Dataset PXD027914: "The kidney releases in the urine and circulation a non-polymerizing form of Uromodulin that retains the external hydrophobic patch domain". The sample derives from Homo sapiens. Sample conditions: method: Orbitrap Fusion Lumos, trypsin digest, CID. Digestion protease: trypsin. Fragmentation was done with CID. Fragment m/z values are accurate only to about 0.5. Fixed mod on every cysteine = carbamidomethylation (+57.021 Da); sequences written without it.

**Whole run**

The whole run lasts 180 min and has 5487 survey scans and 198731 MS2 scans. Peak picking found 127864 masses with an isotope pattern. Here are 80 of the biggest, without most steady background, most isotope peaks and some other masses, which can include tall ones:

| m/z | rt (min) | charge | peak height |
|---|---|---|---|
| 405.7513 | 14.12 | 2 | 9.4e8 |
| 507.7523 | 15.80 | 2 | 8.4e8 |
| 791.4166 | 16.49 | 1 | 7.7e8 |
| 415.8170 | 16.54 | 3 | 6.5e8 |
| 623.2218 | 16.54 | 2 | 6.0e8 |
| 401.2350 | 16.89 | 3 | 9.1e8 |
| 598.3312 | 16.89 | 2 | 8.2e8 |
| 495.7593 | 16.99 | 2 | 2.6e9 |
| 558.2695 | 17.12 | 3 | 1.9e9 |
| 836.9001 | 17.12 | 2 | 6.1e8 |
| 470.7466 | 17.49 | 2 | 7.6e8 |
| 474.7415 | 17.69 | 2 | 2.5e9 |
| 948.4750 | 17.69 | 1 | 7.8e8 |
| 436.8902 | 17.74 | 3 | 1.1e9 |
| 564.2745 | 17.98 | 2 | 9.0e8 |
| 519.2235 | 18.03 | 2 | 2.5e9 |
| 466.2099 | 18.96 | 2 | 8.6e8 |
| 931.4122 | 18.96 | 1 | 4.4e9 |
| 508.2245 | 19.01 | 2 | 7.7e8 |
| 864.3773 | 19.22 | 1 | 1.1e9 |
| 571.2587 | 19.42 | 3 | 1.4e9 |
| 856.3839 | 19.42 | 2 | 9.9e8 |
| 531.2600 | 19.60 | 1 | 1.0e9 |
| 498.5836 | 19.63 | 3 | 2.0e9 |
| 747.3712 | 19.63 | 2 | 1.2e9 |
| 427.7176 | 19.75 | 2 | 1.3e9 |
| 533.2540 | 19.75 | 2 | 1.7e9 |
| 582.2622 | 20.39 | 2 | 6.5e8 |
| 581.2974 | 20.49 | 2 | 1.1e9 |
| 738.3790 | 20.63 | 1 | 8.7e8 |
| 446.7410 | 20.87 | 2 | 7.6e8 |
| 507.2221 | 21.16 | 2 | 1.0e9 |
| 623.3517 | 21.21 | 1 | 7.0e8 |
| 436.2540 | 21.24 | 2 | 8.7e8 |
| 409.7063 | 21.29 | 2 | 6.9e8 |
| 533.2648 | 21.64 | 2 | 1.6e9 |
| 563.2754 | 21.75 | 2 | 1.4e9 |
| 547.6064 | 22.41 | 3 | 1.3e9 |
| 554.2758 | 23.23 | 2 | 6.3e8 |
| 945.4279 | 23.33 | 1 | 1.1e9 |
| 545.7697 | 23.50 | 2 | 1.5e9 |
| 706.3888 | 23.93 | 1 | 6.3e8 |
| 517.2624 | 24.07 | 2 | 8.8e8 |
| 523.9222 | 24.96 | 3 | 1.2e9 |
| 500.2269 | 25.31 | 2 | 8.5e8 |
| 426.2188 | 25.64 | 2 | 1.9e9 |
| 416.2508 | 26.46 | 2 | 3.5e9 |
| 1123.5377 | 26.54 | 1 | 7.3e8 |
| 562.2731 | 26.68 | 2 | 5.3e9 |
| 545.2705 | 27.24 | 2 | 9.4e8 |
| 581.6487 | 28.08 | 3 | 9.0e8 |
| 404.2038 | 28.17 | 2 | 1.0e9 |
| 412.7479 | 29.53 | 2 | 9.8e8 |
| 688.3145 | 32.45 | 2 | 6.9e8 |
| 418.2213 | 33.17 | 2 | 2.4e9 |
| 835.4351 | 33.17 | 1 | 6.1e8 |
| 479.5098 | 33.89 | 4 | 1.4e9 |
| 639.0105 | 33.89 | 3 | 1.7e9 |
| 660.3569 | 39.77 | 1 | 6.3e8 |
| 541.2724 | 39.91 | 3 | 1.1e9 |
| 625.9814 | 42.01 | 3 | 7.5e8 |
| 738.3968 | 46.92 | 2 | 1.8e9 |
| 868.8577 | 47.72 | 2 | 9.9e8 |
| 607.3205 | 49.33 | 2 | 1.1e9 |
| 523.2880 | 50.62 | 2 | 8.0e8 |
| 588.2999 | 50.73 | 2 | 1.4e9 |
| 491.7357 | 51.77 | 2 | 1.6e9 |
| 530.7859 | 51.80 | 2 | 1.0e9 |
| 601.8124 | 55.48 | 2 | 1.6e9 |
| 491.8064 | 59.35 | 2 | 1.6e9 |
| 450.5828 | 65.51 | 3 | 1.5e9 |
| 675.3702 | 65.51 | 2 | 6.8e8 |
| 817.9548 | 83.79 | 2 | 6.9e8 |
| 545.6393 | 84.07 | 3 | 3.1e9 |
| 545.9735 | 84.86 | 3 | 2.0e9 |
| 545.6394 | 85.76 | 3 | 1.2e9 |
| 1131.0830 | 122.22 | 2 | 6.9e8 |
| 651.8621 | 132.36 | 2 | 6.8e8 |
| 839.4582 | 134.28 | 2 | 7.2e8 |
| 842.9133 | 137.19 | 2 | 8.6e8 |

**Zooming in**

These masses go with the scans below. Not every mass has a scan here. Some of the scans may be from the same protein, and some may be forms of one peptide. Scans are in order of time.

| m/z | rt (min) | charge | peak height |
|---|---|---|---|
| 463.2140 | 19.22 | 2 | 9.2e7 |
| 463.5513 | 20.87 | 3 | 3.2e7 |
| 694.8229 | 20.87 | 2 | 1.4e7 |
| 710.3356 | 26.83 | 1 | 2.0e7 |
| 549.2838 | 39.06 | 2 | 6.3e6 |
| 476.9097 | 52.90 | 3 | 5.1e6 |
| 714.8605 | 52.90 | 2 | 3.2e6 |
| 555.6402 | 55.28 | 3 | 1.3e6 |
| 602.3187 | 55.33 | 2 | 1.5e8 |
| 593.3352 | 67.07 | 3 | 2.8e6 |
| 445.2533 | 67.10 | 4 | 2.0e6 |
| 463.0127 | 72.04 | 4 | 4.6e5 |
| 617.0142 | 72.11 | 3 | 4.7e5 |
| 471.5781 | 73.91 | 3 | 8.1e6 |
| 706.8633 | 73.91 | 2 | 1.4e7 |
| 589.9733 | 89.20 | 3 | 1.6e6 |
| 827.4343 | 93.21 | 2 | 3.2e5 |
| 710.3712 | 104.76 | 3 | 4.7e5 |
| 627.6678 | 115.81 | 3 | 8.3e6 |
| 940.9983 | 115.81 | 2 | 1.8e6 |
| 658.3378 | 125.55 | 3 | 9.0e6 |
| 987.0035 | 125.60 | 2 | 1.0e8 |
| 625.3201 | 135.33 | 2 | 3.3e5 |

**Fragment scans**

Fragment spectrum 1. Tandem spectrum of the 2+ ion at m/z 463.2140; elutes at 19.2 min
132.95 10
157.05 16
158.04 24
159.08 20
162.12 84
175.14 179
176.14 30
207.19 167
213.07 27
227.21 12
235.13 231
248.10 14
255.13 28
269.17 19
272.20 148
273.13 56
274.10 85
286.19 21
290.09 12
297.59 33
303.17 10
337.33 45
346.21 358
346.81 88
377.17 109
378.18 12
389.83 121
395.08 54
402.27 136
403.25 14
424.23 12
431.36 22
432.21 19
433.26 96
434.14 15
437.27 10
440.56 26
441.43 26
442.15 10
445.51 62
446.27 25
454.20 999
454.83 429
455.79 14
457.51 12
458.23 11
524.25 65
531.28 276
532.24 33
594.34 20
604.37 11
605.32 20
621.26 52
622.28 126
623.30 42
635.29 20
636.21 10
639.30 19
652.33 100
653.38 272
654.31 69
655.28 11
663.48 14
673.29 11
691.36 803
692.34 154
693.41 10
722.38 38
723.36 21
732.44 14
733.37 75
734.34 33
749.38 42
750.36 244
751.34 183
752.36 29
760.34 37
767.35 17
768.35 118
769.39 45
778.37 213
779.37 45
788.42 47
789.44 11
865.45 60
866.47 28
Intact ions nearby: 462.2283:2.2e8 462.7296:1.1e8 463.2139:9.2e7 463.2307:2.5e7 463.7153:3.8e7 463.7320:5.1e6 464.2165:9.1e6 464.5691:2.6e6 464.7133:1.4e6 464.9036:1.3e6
Possible peptides:
* FSCEQVR | firm
Protein: Monocyte differentiation antigen CD14 (CD14, P08571)
Peak labels: 158.04 -> y1-NH3, 175.14 -> y1, 207.19 -> a2, 235.13 -> b2, 274.10 -> y2, 346.21 -> y5 2+, 377.17 -> b3-H2O, 378.18 -> b3-H2O iso1, 389.83 -> y6 2+, 395.08 -> b3, 402.27 -> y3, 403.25 -> y3 iso1, 454.20 -> p-H2O 2+, 524.25 -> b4, 531.28 -> y4, 532.24 -> y4 iso1, 652.33 -> b5, 691.36 -> y5, 692.34 -> y5 iso1, 733.37 -> b6-H2O, 751.34 -> b6, 752.36 -> b6 iso1, 760.34 -> y6-H2O, 778.37 -> y6, 779.37 -> y6 iso1

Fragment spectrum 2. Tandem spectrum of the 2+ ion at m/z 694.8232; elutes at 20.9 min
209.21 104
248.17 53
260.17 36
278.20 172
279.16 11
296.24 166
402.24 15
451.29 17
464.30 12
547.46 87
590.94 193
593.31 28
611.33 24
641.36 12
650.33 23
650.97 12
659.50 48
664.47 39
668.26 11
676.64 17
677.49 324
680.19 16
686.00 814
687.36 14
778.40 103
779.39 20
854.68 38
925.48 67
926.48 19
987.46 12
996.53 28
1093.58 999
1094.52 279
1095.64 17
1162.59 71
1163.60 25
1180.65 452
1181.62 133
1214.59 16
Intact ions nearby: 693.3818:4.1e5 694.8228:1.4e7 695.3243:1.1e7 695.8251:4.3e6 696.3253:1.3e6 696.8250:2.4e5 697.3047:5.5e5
Relative to scan 1, this peptide measures about 463.22 Da heavier. Recurring here: scan 1's y6. Moved by the same mass: that scan's b4 to 987.46 (b9 here), b6 to 1214.59 (b11 here).
Possible peptides:
* AHSPAFSCEQVR | firm
Protein: Monocyte differentiation antigen CD14 (CD14, P08571)
Peak labels: 209.21 -> b2, 278.20 -> b3-H2O, 296.24 -> b3, 464.30 -> b5, 547.46 -> y9 2+, 590.94 -> y10 2+, 593.31 -> b6-H2O, 611.33 -> b6, 650.33 -> y11-H2O 2+, 659.50 -> y11 2+, 686.00 -> p-H2O 2+, 778.40 -> y6, 779.39 -> y6 iso1, 925.48 -> y7, 926.48 -> y7 iso1, 987.46 -> b9, 996.53 -> y8, 1093.58 -> y9, 1094.52 -> y9 iso1, 1162.59 -> y10-H2O, 1180.65 -> y10, 1181.62 -> y10 iso1, 1214.59 -> b11

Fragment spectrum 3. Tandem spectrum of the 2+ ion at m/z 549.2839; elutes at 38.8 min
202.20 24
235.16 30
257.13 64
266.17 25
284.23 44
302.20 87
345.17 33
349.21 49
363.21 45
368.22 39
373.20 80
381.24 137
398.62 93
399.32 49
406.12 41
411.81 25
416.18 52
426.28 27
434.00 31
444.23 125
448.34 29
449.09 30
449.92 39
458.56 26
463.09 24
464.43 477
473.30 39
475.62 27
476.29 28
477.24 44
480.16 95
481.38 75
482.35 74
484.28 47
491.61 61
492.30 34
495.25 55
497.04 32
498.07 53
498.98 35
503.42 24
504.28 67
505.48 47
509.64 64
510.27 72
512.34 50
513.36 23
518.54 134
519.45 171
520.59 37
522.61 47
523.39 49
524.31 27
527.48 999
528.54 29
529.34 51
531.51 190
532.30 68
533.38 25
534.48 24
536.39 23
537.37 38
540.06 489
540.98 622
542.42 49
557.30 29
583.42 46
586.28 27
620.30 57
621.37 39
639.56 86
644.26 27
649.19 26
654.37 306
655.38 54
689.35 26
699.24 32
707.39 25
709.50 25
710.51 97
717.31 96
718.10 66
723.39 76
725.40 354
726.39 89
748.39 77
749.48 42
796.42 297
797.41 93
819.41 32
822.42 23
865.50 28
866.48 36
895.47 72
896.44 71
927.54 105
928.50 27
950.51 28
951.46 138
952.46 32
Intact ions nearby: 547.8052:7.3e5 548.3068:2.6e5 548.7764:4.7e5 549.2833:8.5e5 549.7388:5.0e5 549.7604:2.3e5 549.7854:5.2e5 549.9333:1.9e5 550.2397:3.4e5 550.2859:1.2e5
Possible peptides:
* GLMAALCPHK | firm
Protein: Monocyte differentiation antigen CD14 (CD14, P08571)
Peak labels: 266.17 -> y2-H2O, 302.20 -> b3, 345.17 -> a4, 373.20 -> b4, 381.24 -> y3, 398.62 -> y7 2+, 426.28 -> b5-H2O, 444.23 -> b5, 464.43 -> y8 2+, 540.06 -> p-H2O 2+, 557.30 -> b6, 654.37 -> y5, 655.38 -> y5 iso1, 717.31 -> b7, 725.40 -> y6, 726.39 -> y6 iso1, 796.42 -> y7, 797.41 -> y7 iso1, 927.54 -> y8, 928.50 -> y8 iso1, 951.46 -> b9, 952.46 -> b9 iso1

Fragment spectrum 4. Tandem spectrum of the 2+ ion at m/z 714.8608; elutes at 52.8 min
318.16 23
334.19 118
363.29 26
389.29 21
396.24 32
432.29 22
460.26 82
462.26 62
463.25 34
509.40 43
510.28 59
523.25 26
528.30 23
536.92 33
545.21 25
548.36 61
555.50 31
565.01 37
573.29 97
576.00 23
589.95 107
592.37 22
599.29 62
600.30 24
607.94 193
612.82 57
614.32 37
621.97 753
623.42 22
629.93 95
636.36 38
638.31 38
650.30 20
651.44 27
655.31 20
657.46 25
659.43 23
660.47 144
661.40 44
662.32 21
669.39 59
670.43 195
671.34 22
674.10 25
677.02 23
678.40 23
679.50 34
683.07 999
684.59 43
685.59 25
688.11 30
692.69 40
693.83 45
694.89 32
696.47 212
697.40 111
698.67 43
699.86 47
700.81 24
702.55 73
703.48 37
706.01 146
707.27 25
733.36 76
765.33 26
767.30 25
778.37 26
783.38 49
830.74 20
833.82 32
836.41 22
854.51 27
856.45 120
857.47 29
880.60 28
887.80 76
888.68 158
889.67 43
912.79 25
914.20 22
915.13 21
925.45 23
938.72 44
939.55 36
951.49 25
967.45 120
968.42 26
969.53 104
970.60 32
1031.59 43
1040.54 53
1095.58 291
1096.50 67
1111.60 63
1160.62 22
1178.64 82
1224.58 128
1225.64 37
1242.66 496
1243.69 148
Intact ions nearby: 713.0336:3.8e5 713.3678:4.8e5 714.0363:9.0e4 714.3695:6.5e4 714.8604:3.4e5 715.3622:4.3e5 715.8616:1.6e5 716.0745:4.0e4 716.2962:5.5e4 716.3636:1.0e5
Possible peptides:
* GLM[+15.9949]AALCPHKFPA | firm
Protein: Monocyte differentiation antigen CD14 (CD14, P08571)
Peak labels: 318.16 -> b3, 334.19 -> y3, 389.29 -> b4, 432.29 -> a5, 460.26 -> b5, 462.26 -> y4, 573.29 -> b6, 599.29 -> y5, 600.30 -> y5 iso1, 621.97 -> b11 2+, 629.93 -> y11 2+, 670.43 -> b12 2+, 696.47 -> y6, 697.40 -> y6 iso1, 706.01 -> p-H2O 2+, 733.36 -> b7, 856.45 -> y7, 857.47 -> y7 iso1, 967.45 -> b9, 968.42 -> b9 iso1, 969.53 -> y8, 970.60 -> y8 iso1, 1040.54 -> y9, 1095.58 -> b10, 1096.50 -> b10 iso1, 1111.60 -> y10, 1224.58 -> b11-H2O, 1242.66 -> b11, 1243.69 -> b11 iso1

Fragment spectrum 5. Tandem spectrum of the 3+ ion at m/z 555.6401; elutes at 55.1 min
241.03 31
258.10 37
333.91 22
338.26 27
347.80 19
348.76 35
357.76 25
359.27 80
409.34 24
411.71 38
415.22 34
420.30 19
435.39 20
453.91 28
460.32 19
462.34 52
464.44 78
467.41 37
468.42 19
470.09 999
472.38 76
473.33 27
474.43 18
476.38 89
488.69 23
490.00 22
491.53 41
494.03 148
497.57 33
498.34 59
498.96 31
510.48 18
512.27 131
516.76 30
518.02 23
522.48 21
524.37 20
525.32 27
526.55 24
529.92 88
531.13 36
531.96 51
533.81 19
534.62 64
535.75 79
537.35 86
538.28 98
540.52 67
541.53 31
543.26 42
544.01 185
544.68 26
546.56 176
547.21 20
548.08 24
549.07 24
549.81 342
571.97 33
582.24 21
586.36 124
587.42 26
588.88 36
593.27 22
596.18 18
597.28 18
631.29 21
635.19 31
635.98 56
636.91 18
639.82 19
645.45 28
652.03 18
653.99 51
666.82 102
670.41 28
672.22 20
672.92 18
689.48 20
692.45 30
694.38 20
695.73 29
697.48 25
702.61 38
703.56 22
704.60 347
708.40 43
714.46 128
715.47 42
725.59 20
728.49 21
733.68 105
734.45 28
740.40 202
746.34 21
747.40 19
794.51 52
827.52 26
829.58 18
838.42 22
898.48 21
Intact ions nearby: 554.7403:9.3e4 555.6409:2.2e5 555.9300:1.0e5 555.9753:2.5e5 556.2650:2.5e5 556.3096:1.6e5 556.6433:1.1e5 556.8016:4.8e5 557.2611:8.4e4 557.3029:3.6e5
Possible peptides:
* CPHKFPAIQNLALR | firm
Protein: Monocyte differentiation antigen CD14 (CD14, P08571)
Peak labels: 258.10 -> b2, 359.27 -> y3, 470.09 -> y12 3+, 472.38 -> y4, 473.33 -> y4 iso1, 476.38 -> b8 2+, 549.81 -> p-H2O 3+, 586.36 -> y5, 587.42 -> y5 iso1, 670.41 -> b5, 704.60 -> y12 2+, 714.46 -> y6, 715.47 -> y6 iso1, 827.52 -> y7, 838.42 -> b7, 898.48 -> y8

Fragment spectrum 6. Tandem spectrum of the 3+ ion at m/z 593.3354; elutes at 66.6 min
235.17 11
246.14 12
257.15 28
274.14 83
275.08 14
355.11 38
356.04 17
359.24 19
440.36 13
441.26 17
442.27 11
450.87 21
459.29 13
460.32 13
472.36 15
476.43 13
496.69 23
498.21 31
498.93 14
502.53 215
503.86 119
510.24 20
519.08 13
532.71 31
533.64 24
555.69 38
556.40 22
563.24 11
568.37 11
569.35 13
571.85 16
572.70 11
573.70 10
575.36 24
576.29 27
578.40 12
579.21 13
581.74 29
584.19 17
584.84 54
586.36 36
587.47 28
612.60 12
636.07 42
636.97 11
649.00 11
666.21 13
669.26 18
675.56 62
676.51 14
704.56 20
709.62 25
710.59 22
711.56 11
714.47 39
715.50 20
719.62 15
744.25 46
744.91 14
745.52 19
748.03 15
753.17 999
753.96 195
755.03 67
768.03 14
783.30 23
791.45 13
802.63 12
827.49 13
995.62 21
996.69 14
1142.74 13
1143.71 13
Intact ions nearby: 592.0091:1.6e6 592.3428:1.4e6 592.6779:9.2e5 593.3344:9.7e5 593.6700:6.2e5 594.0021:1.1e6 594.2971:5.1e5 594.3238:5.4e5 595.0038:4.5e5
Compared with scan 5, the neutral mass is about 113.09 Da heavier. The peaks in common include scan 5's y5, y6 and y12 2+. Shifted by that mass, divided by the ion's charge: scan 5's b5 to 783.30 (b6 here), b8 2+ to 532.71 (b9 2+ here).
Possible peptides:
* LCPHKFPAIQNLALR | firm
Protein: Monocyte differentiation antigen CD14 (CD14, P08571)
Peak labels: 274.14 -> b2, 498.21 -> y9 2+, 502.53 -> y13 3+, 532.71 -> b9 2+, 586.36 -> y5, 636.07 -> y11 2+, 704.56 -> y12 2+, 714.47 -> y6, 715.50 -> y6 iso1, 753.17 -> y13 2+, 783.30 -> b6, 995.62 -> y9, 996.69 -> y9 iso1

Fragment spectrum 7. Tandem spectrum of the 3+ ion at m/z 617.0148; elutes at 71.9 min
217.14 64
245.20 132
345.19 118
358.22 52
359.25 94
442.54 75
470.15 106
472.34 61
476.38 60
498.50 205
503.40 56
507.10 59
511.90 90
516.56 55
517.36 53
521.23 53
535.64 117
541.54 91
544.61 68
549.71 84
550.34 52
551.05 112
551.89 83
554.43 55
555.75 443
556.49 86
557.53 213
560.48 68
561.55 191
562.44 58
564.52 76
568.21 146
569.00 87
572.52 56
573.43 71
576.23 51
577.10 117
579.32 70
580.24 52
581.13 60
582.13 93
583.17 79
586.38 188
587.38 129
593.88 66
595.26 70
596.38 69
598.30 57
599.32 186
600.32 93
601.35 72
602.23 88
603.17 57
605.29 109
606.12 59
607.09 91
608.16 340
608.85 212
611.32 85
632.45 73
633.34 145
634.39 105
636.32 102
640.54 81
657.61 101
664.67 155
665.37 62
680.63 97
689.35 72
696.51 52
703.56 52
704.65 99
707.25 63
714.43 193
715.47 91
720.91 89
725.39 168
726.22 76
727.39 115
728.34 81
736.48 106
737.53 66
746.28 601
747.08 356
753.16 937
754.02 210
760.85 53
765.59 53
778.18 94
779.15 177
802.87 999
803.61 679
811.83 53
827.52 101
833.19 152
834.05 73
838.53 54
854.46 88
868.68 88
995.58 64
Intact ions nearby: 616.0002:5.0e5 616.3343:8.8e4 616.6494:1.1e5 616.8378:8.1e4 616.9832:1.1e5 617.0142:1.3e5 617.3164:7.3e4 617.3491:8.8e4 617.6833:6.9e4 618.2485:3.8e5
Compared with scan 6, this peptide measures about 71.04 Da heavier. Shared peaks include scan 6's y5, y6, y9, y9 2+, y12 2+ and y13 2+. Moved by the same mass: scan 6's b2 to 345.19 (b3 here), b6 to 854.46 (b7 here).
Possible peptides:
* ALCPHKFPAIQNLALR | firm
Protein: Monocyte differentiation antigen CD14 (CD14, P08571)
Peak labels: 345.19 -> b3, 359.25 -> y3, 472.34 -> y4, 476.38 -> b8 2+, 498.50 -> y9 2+, 511.90 -> b9 2+, 555.75 -> y14 3+, 579.32 -> b5, 586.38 -> y5, 611.32 -> p-H2O 3+, 632.45 -> b11 2+, 704.65 -> y12 2+, 707.25 -> b6, 714.43 -> y6, 715.47 -> y6 iso1, 746.28 -> b13 2+, 753.16 -> y13 2+, 827.52 -> y7, 833.19 -> y14 2+, 854.46 -> b7, 995.58 -> y9

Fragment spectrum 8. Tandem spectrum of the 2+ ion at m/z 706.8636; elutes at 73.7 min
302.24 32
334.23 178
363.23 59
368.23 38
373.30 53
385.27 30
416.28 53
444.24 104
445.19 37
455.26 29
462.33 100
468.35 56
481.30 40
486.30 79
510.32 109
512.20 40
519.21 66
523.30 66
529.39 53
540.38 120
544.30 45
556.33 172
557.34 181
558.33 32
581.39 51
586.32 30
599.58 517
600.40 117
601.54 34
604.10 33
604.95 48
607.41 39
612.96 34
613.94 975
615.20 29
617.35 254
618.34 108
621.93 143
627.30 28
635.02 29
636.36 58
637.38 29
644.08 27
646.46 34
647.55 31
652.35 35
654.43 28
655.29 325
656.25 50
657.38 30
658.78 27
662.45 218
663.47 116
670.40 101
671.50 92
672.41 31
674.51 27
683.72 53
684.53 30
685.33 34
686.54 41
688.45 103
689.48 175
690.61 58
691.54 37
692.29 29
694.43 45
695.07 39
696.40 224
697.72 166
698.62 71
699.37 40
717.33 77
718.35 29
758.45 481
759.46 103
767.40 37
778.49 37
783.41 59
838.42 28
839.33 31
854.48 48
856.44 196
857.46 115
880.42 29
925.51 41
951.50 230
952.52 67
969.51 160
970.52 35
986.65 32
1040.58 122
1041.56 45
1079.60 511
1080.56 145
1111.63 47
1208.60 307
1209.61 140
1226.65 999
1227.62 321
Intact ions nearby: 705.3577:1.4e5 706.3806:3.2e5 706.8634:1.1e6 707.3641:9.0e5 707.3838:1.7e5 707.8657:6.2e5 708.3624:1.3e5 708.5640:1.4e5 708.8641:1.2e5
Relative to scan 4, the neutral mass is about 15.99 Da lighter. The peaks in common include that scan's y3, y4, y6, y7, y8, y9 and y10. Moved by the same mass: that scan's b3 to 302.24, b4 to 373.30, b5 to 444.24, b6 to 557.34, b7 to 717.33.
Possible peptides:
* GLMAALCPHKFPA | firm
Protein: Monocyte differentiation antigen CD14 (CD14, P08571)
Peak labels: 302.24 -> b3, 334.23 -> y3, 373.30 -> b4, 416.28 -> a5, 444.24 -> b5, 462.33 -> y4, 529.39 -> a6, 556.33 -> y10 2+, 557.34 -> b6, 558.33 -> b6 iso1, 581.39 -> y5-H2O, 613.94 -> b11 2+, 621.93 -> y11 2+, 662.45 -> b12 2+, 696.40 -> y6, 697.72 -> p-H2O 2+, 717.33 -> b7, 718.35 -> b7 iso1, 856.44 -> y7, 857.46 -> y7 iso1, 951.50 -> b9, 969.51 -> y8, 970.52 -> y8 iso1, 1040.58 -> y9, 1041.56 -> y9 iso1, 1079.60 -> b10, 1080.56 -> b10 iso1, 1111.63 -> y10, 1208.60 -> b11-H2O, 1226.65 -> b11, 1227.62 -> b11 iso1

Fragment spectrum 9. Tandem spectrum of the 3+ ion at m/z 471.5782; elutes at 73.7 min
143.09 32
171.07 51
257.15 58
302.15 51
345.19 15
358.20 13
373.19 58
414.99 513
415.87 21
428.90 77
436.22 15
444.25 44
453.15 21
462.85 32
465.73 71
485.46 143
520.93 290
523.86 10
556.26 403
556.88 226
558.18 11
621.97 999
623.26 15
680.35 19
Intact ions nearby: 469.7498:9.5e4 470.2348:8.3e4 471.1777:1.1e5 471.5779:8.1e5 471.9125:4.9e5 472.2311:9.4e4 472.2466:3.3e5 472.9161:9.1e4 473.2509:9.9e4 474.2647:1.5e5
Same neutral mass as scan 8, in a different charge state and at about the same time. The peaks in common include that scan's b3, b4, y10 2+ and y11 2+.
Possible peptides:
* GLMAALCPHKFPA | good
Protein: Monocyte differentiation antigen CD14 (CD14, P08571)
Peak labels: 143.09 -> a2, 171.07 -> b2, 302.15 -> b3, 373.19 -> b4, 414.99 -> y11 3+, 428.90 -> y7 2+, 465.73 -> p-H2O 3+, 485.46 -> y8 2+, 520.93 -> y9 2+, 556.26 -> y10 2+, 621.97 -> y11 2+

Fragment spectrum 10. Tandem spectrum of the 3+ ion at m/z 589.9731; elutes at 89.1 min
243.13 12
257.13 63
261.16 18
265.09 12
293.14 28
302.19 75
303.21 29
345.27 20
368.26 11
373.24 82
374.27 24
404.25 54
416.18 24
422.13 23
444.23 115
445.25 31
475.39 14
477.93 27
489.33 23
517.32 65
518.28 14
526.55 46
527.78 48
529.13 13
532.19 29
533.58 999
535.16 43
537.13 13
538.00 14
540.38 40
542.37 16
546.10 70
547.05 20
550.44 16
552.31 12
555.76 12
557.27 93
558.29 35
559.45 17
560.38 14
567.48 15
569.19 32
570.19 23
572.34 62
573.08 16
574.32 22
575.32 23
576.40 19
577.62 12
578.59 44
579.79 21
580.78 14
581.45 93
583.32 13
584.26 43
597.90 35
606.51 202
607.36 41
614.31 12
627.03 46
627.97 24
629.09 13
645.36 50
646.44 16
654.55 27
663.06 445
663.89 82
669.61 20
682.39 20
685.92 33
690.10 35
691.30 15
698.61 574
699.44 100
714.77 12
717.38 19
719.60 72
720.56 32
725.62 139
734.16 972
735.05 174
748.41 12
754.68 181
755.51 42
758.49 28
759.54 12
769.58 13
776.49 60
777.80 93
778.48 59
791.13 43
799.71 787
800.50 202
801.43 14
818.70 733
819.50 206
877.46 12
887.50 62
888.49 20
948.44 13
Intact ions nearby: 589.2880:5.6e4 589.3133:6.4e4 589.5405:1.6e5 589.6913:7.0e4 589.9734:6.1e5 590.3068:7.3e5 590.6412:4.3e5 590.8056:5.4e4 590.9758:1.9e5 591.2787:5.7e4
Compared with scan 9, the neutral mass is about 355.18 Da heavier. Shared peaks include that scan's b3 and b4. Moved by the same mass, divided by the ion's charge: scan 9's y7 2+ to 606.51 (y10 2+ here), y8 2+ to 663.06 (y11 2+ here), y9 2+ to 698.61 (y12 2+ here), y10 2+ to 734.16 (y13 2+ here), y11 2+ to 799.71 (y14 2+ here).
Possible peptides:
* GLMAALCPHKFPAIQN | firm
Protein: Monocyte differentiation antigen CD14 (CD14, P08571)
Peak labels: 302.19 -> b3, 373.24 -> b4, 444.23 -> b5, 477.93 -> y8 2+, 533.58 -> y14 3+, 557.27 -> b6, 558.29 -> b6 iso1, 606.51 -> y10 2+, 663.06 -> y11 2+, 698.61 -> y12 2+, 734.16 -> y13 2+, 754.68 -> b14 2+, 799.71 -> y14 2+, 818.70 -> b15 2+

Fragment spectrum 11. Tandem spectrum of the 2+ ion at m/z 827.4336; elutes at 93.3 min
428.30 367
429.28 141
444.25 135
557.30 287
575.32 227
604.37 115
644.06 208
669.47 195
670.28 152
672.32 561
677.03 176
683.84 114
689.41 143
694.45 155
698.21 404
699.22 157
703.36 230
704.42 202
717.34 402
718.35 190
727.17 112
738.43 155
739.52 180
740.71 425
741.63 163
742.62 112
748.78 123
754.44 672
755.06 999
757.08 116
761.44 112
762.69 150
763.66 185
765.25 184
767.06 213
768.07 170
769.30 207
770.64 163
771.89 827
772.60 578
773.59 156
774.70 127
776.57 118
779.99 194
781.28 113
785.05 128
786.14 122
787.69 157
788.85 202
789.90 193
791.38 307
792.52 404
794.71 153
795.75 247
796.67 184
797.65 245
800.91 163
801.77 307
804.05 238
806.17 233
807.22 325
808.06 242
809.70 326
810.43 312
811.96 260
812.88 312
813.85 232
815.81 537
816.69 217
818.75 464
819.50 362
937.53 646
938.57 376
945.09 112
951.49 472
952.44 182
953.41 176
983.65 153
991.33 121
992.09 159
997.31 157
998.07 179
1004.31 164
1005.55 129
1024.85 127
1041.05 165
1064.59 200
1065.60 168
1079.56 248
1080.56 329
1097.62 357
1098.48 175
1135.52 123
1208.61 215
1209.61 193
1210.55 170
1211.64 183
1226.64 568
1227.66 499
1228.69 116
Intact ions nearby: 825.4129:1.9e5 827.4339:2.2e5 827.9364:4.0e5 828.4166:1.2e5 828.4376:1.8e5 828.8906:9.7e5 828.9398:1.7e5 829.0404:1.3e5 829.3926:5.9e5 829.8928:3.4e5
Relative to scan 10, this peptide measures about 114.04 Da lighter. Recurring here: scan 10's b5, b6 and b14 2+. Shifted by that mass, divided by the ion's charge: scan 10's y13 2+ to 677.03 (y12 2+ here).
Possible peptides:
* GLMAALCPHKFPAIQ | firm
Protein: Monocyte differentiation antigen CD14 (CD14, P08571)
Peak labels: 428.30 -> y4, 429.28 -> y4 iso1, 444.25 -> b5, 557.30 -> b6, 575.32 -> y5, 677.03 -> y12 2+, 703.36 -> y6, 717.34 -> b7, 718.35 -> b7 iso1, 754.44 -> b14 2+, 818.75 -> p-H2O 2+, 937.53 -> y8, 938.57 -> y8 iso1, 951.49 -> b9, 952.44 -> b9 iso1, 1079.56 -> b10, 1097.62 -> y9, 1098.48 -> y9 iso1, 1208.61 -> b11-H2O, 1226.64 -> b11, 1227.66 -> b11 iso1

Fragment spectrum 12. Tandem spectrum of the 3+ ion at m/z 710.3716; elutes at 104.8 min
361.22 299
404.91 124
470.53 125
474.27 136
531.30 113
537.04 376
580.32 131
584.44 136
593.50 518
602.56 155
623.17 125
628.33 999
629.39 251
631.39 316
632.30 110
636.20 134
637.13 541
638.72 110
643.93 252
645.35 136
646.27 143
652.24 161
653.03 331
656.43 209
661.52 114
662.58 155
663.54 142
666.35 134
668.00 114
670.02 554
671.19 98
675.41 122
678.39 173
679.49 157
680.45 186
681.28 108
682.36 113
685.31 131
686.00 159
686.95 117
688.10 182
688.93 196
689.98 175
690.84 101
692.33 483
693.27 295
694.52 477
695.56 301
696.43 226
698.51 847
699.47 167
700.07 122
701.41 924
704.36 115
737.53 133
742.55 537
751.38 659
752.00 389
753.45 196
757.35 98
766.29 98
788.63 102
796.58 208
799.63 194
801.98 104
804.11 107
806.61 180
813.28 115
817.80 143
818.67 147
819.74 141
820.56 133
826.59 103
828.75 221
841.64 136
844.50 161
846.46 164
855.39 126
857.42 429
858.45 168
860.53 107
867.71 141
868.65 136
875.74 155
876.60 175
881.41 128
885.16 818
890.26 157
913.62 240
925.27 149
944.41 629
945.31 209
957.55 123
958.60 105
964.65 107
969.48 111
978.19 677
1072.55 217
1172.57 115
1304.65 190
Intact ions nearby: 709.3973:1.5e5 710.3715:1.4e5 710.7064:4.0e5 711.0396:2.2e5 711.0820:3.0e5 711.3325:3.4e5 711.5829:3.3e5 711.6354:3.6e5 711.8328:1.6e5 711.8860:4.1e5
Possible peptides:
* RAFPALTSLDLSDNPGLGER | firm
Protein: Monocyte differentiation antigen CD14 (CD14, P08571)
Peak labels: 361.22 -> y3, 474.27 -> y4, 531.30 -> y5, 537.04 -> b10 2+, 593.50 -> b11 2+, 628.33 -> y6, 629.39 -> y6 iso1, 637.13 -> b12 2+, 656.43 -> b6, 694.52 -> b13 2+, 737.53 -> y14 2+, 742.55 -> y7 or b14-H2O 2+, 751.38 -> b14 2+, 757.35 -> b7, 844.50 -> b8, 857.42 -> y8, 858.45 -> y8 iso1, 885.16 -> b17 2+, 913.62 -> b18 2+, 944.41 -> y9, 945.31 -> y9 iso1, 957.55 -> b9, 978.19 -> b19 2+, 1072.55 -> b10, 1172.57 -> y11

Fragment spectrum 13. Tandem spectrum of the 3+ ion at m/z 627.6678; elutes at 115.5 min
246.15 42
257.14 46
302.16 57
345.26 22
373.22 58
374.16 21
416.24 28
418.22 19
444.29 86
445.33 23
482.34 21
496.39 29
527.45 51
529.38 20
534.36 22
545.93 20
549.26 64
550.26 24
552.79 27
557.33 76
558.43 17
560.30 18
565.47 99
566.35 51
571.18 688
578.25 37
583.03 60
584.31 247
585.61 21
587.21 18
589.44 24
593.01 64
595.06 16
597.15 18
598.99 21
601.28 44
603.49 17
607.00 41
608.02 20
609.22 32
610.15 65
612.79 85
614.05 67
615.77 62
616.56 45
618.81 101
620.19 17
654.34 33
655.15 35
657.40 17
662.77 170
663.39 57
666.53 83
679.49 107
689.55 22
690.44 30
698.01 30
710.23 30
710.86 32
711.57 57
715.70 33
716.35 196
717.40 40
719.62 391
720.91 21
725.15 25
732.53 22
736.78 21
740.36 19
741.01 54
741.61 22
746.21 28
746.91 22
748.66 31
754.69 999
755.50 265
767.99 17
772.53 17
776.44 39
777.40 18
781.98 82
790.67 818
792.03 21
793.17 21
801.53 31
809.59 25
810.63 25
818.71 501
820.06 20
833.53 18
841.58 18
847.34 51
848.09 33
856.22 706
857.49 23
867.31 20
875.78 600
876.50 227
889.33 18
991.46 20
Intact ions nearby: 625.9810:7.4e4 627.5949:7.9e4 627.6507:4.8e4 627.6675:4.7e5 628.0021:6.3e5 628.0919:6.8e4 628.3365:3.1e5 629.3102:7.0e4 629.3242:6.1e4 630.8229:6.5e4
Compared with scan 10, this peptide measures about 113.08 Da heavier. Shared peaks include that scan's b3, b4, b5, b6, b14 2+ and b15 2+. Shifted by that mass, divided by the ion's charge: scan 10's y11 2+ to 719.62 (y12 2+ here), y13 2+ to 790.67 (y14 2+ here), y14 2+ to 856.22 (y15 2+ here), y14 3+ to 571.18 (y15 3+ here).
Possible peptides:
* GLMAALCPHKFPAIQNL | firm
Protein: Monocyte differentiation antigen CD14 (CD14, P08571)
Peak labels: 246.15 -> y2, 302.16 -> b3, 373.22 -> b4, 444.29 -> b5, 445.33 -> b5 iso1, 557.33 -> b6, 571.18 -> y15 3+, 584.31 -> b16 3+, 662.77 -> y11 2+ or b12 2+, 719.62 -> y12 2+, 754.69 -> b14 2+, 790.67 -> y14 2+, 818.71 -> b15 2+, 856.22 -> y15 2+, 875.78 -> b16 2+

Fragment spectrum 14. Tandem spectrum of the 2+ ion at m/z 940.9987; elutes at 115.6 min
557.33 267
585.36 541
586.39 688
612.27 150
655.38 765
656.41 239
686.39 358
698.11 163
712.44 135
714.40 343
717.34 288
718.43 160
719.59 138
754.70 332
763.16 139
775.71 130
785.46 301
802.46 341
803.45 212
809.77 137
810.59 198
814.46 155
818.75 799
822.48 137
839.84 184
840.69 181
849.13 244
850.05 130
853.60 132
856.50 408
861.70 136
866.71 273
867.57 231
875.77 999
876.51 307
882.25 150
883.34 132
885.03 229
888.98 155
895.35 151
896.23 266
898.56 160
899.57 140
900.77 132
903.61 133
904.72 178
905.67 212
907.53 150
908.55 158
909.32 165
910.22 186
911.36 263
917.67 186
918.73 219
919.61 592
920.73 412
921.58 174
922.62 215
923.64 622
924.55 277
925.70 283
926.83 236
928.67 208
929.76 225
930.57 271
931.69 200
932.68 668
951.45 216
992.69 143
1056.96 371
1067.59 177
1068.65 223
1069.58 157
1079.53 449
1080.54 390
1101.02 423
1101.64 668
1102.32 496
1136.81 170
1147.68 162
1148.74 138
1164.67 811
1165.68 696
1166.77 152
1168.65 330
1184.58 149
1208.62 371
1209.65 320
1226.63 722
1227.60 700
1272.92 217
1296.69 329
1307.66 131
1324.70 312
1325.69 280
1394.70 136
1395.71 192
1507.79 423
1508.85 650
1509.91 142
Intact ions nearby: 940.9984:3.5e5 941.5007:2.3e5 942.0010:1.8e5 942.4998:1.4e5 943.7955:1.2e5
Relative to scan 11, the neutral mass is about 227.13 Da heavier. The peaks in common include that scan's b6, b7, b9, b10 and b11. Moved by the same mass: scan 11's y4 to 655.38 (y6 here), y5 to 802.46 (y7 here), y6 to 930.57 (y8 here), y8 to 1164.67 (y10 here), y9 to 1324.70 (y11 here).
Possible peptides:
* GLMAALCPHKFPAIQNL | firm
Protein: Monocyte differentiation antigen CD14 (CD14, P08571)
Peak labels: 557.33 -> b6, 655.38 -> y6, 656.41 -> y6 iso1, 717.34 -> b7, 718.43 -> b7 iso1, 802.46 -> y7, 803.45 -> y7 iso1, 814.46 -> b8, 930.57 -> y8, 931.69 -> y8 iso1, 951.45 -> b9, 1067.59 -> y9, 1079.53 -> b10, 1080.54 -> b10 iso1, 1147.68 -> y10-NH3, 1148.74 -> y10-NH3 iso1, 1164.67 -> y10, 1165.68 -> y10 iso1, 1208.62 -> b11-H2O, 1209.65 -> b11-H2O iso1, 1226.63 -> b11, 1227.60 -> b11 iso1, 1307.66 -> y11-NH3, 1324.70 -> y11, 1325.69 -> y11 iso1, 1394.70 -> b13, 1507.79 -> b14, 1508.85 -> y13, 1509.91 -> y13 iso1

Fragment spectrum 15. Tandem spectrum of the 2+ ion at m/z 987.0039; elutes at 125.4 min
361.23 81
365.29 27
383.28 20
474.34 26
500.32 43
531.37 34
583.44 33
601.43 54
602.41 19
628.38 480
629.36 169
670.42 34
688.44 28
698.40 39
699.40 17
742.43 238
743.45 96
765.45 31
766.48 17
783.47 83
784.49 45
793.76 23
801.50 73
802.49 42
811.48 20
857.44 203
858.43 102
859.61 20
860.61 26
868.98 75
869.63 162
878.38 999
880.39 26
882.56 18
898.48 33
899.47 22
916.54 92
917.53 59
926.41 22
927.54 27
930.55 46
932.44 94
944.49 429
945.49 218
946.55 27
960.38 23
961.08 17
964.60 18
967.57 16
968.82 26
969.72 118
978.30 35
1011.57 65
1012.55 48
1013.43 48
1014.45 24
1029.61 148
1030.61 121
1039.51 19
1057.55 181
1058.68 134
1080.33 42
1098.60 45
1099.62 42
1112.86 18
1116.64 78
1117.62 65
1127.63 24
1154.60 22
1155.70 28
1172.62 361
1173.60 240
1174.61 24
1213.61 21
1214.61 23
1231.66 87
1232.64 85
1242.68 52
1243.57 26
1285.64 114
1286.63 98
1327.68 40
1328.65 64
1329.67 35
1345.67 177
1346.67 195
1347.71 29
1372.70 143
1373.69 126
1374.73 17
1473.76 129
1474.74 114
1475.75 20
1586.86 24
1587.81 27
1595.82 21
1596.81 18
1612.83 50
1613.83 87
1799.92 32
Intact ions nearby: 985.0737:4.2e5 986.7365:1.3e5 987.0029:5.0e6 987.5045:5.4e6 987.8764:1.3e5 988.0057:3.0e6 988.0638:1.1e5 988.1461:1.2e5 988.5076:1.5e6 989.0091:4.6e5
Compared with scan 12, this peptide measures about 156.10 Da lighter. Shared peaks include scan 12's y3, y4, y5, y6, y8, y9 and y11. Moved by the same mass: that scan's b6 to 500.32 (b5 here), b7 to 601.43 (b6 here), b8 to 688.44 (b7 here), b9 to 801.50 (b8 here), b10 to 916.54 (b9 here).
Possible peptides:
* AFPALTSLDLSDNPGLGER | firm
Protein: Monocyte differentiation antigen CD14 (CD14, P08571)
Peak labels: 361.23 -> y3, 474.34 -> y4, 500.32 -> b5, 531.37 -> y5, 583.44 -> b6-H2O, 601.43 -> b6, 602.41 -> b6 iso1, 628.38 -> y6, 629.36 -> y6 iso1, 670.42 -> b7-H2O, 688.44 -> b7, 742.43 -> y7, 743.45 -> y7 iso1, 783.47 -> b8-H2O, 801.50 -> b8, 802.49 -> b8 iso1, 857.44 -> y8, 858.43 -> y8 iso1, 878.38 -> y17 2+, 898.48 -> b9-H2O, 899.47 -> b9-H2O iso1, 916.54 -> b9, 917.53 -> b9 iso1, 926.41 -> y9-H2O, 927.54 -> y9-NH3, 944.49 -> y9, 945.49 -> y9 iso1, 1011.57 -> b10-H2O, 1012.55 -> b10-H2O iso1, 1029.61 -> b10, 1030.61 -> b10 iso1, 1039.51 -> y10-H2O, 1057.55 -> y10, 1058.68 -> y10 iso1, 1098.60 -> b11-H2O, 1116.64 -> b11, 1117.62 -> b11 iso1, 1154.60 -> y11-H2O, 1172.62 -> y11, 1173.60 -> y11 iso1, 1213.61 -> b12-H2O, 1231.66 -> b12, 1285.64 -> y12, 1286.63 -> y12 iso1, 1327.68 -> b13-H2O, 1328.65 -> b13-NH3, 1329.67 -> b13-NH3 iso1, 1345.67 -> b13, 1372.70 -> y13, 1373.69 -> y13 iso1, 1473.76 -> y14, 1474.74 -> y14 iso1, 1586.86 -> y15, 1587.81 -> y15 iso1, 1595.82 -> b16-NH3, 1596.81 -> b16-NH3 iso1, 1612.83 -> b16

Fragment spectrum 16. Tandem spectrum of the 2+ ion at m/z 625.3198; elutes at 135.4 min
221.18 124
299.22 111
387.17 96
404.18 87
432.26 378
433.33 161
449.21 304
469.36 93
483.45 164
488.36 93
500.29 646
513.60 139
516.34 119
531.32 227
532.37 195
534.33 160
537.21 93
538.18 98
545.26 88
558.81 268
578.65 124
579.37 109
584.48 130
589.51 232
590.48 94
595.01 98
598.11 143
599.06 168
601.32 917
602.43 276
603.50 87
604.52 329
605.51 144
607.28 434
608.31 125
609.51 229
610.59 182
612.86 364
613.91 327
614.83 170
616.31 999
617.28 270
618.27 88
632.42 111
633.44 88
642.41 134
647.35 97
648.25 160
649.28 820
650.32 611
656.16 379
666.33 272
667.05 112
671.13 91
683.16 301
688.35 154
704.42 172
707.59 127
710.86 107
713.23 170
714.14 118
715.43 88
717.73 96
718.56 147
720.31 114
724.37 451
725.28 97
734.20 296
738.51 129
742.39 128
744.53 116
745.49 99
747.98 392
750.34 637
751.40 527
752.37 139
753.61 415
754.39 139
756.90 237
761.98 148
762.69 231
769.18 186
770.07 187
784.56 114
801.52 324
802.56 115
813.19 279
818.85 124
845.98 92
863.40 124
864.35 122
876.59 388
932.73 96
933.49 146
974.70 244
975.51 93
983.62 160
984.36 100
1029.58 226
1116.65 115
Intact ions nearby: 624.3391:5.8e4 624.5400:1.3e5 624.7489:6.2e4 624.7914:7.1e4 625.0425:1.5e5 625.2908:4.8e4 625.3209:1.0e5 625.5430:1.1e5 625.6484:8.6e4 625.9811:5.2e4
Relative to scan 15, this peptide measures about 723.37 Da lighter. Shared peaks include that scan's b5, b6, b7, b8, b10 and b11. Moved by the same mass: scan 15's y9 to 221.18 (y2 here), y11 to 449.21 (y4 here), y13 to 649.28 (y6 here), y14 to 750.34 (y7 here), y15 to 863.40 (y8 here).
Possible peptides:
* AFPALTSLDLSD | firm
Protein: Monocyte differentiation antigen CD14 (CD14, P08571)
Peak labels: 221.18 -> y2, 387.17 -> b4, 449.21 -> y4, 500.29 -> b5, 601.32 -> b6, 602.43 -> b6 iso1, 616.31 -> p-H2O 2+, 649.28 -> y6, 688.35 -> b7, 750.34 -> y7, 801.52 -> b8, 802.56 -> b8 iso1, 863.40 -> y8, 1029.58 -> b10, 1116.65 -> b11

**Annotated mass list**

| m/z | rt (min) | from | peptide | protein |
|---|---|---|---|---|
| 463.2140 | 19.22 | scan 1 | FSCEQVR | CD14 |
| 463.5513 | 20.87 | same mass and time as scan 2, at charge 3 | AHSPAFSCEQVR | CD14 |
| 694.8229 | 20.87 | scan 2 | AHSPAFSCEQVR | CD14 |
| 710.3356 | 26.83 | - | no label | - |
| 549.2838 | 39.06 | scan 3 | GLMAALCPHK | CD14 |
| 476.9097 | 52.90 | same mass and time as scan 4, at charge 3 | GLM[+15.9949]AALCPHKFPA | CD14 |
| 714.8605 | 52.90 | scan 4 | GLM[+15.9949]AALCPHKFPA | CD14 |
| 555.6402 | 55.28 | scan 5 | CPHKFPAIQNLALR | CD14 |
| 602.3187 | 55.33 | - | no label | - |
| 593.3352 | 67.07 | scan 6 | LCPHKFPAIQNLALR | CD14 |
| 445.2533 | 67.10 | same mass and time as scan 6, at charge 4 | LCPHKFPAIQNLALR | CD14 |
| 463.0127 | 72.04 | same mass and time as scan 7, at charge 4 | ALCPHKFPAIQNLALR | CD14 |
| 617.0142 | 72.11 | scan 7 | ALCPHKFPAIQNLALR | CD14 |
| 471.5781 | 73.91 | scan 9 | GLMAALCPHKFPA | CD14 |
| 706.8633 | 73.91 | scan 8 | GLMAALCPHKFPA | CD14 |
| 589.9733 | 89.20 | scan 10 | GLMAALCPHKFPAIQN | CD14 |
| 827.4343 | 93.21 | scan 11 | GLMAALCPHKFPAIQ | CD14 |
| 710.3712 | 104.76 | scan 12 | RAFPALTSLDLSDNPGLGER | CD14 |
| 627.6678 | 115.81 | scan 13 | GLMAALCPHKFPAIQNL | CD14 |
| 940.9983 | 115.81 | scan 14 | GLMAALCPHKFPAIQNL | CD14 |
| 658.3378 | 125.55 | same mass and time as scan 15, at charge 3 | AFPALTSLDLSDNPGLGER | CD14 |
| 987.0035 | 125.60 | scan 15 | AFPALTSLDLSDNPGLGER | CD14 |
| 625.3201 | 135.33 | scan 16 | AFPALTSLDLSD | CD14 |

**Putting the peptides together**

- Scans 1, 2, 3, 4, 5, 6, 7, 8, 9, 10, 11, 12, 13, 14, 15 and 16: 13 peptides of Monocyte differentiation antigen CD14 (CD14, P08571). These scans cover residues 180-230 of its 375 residues.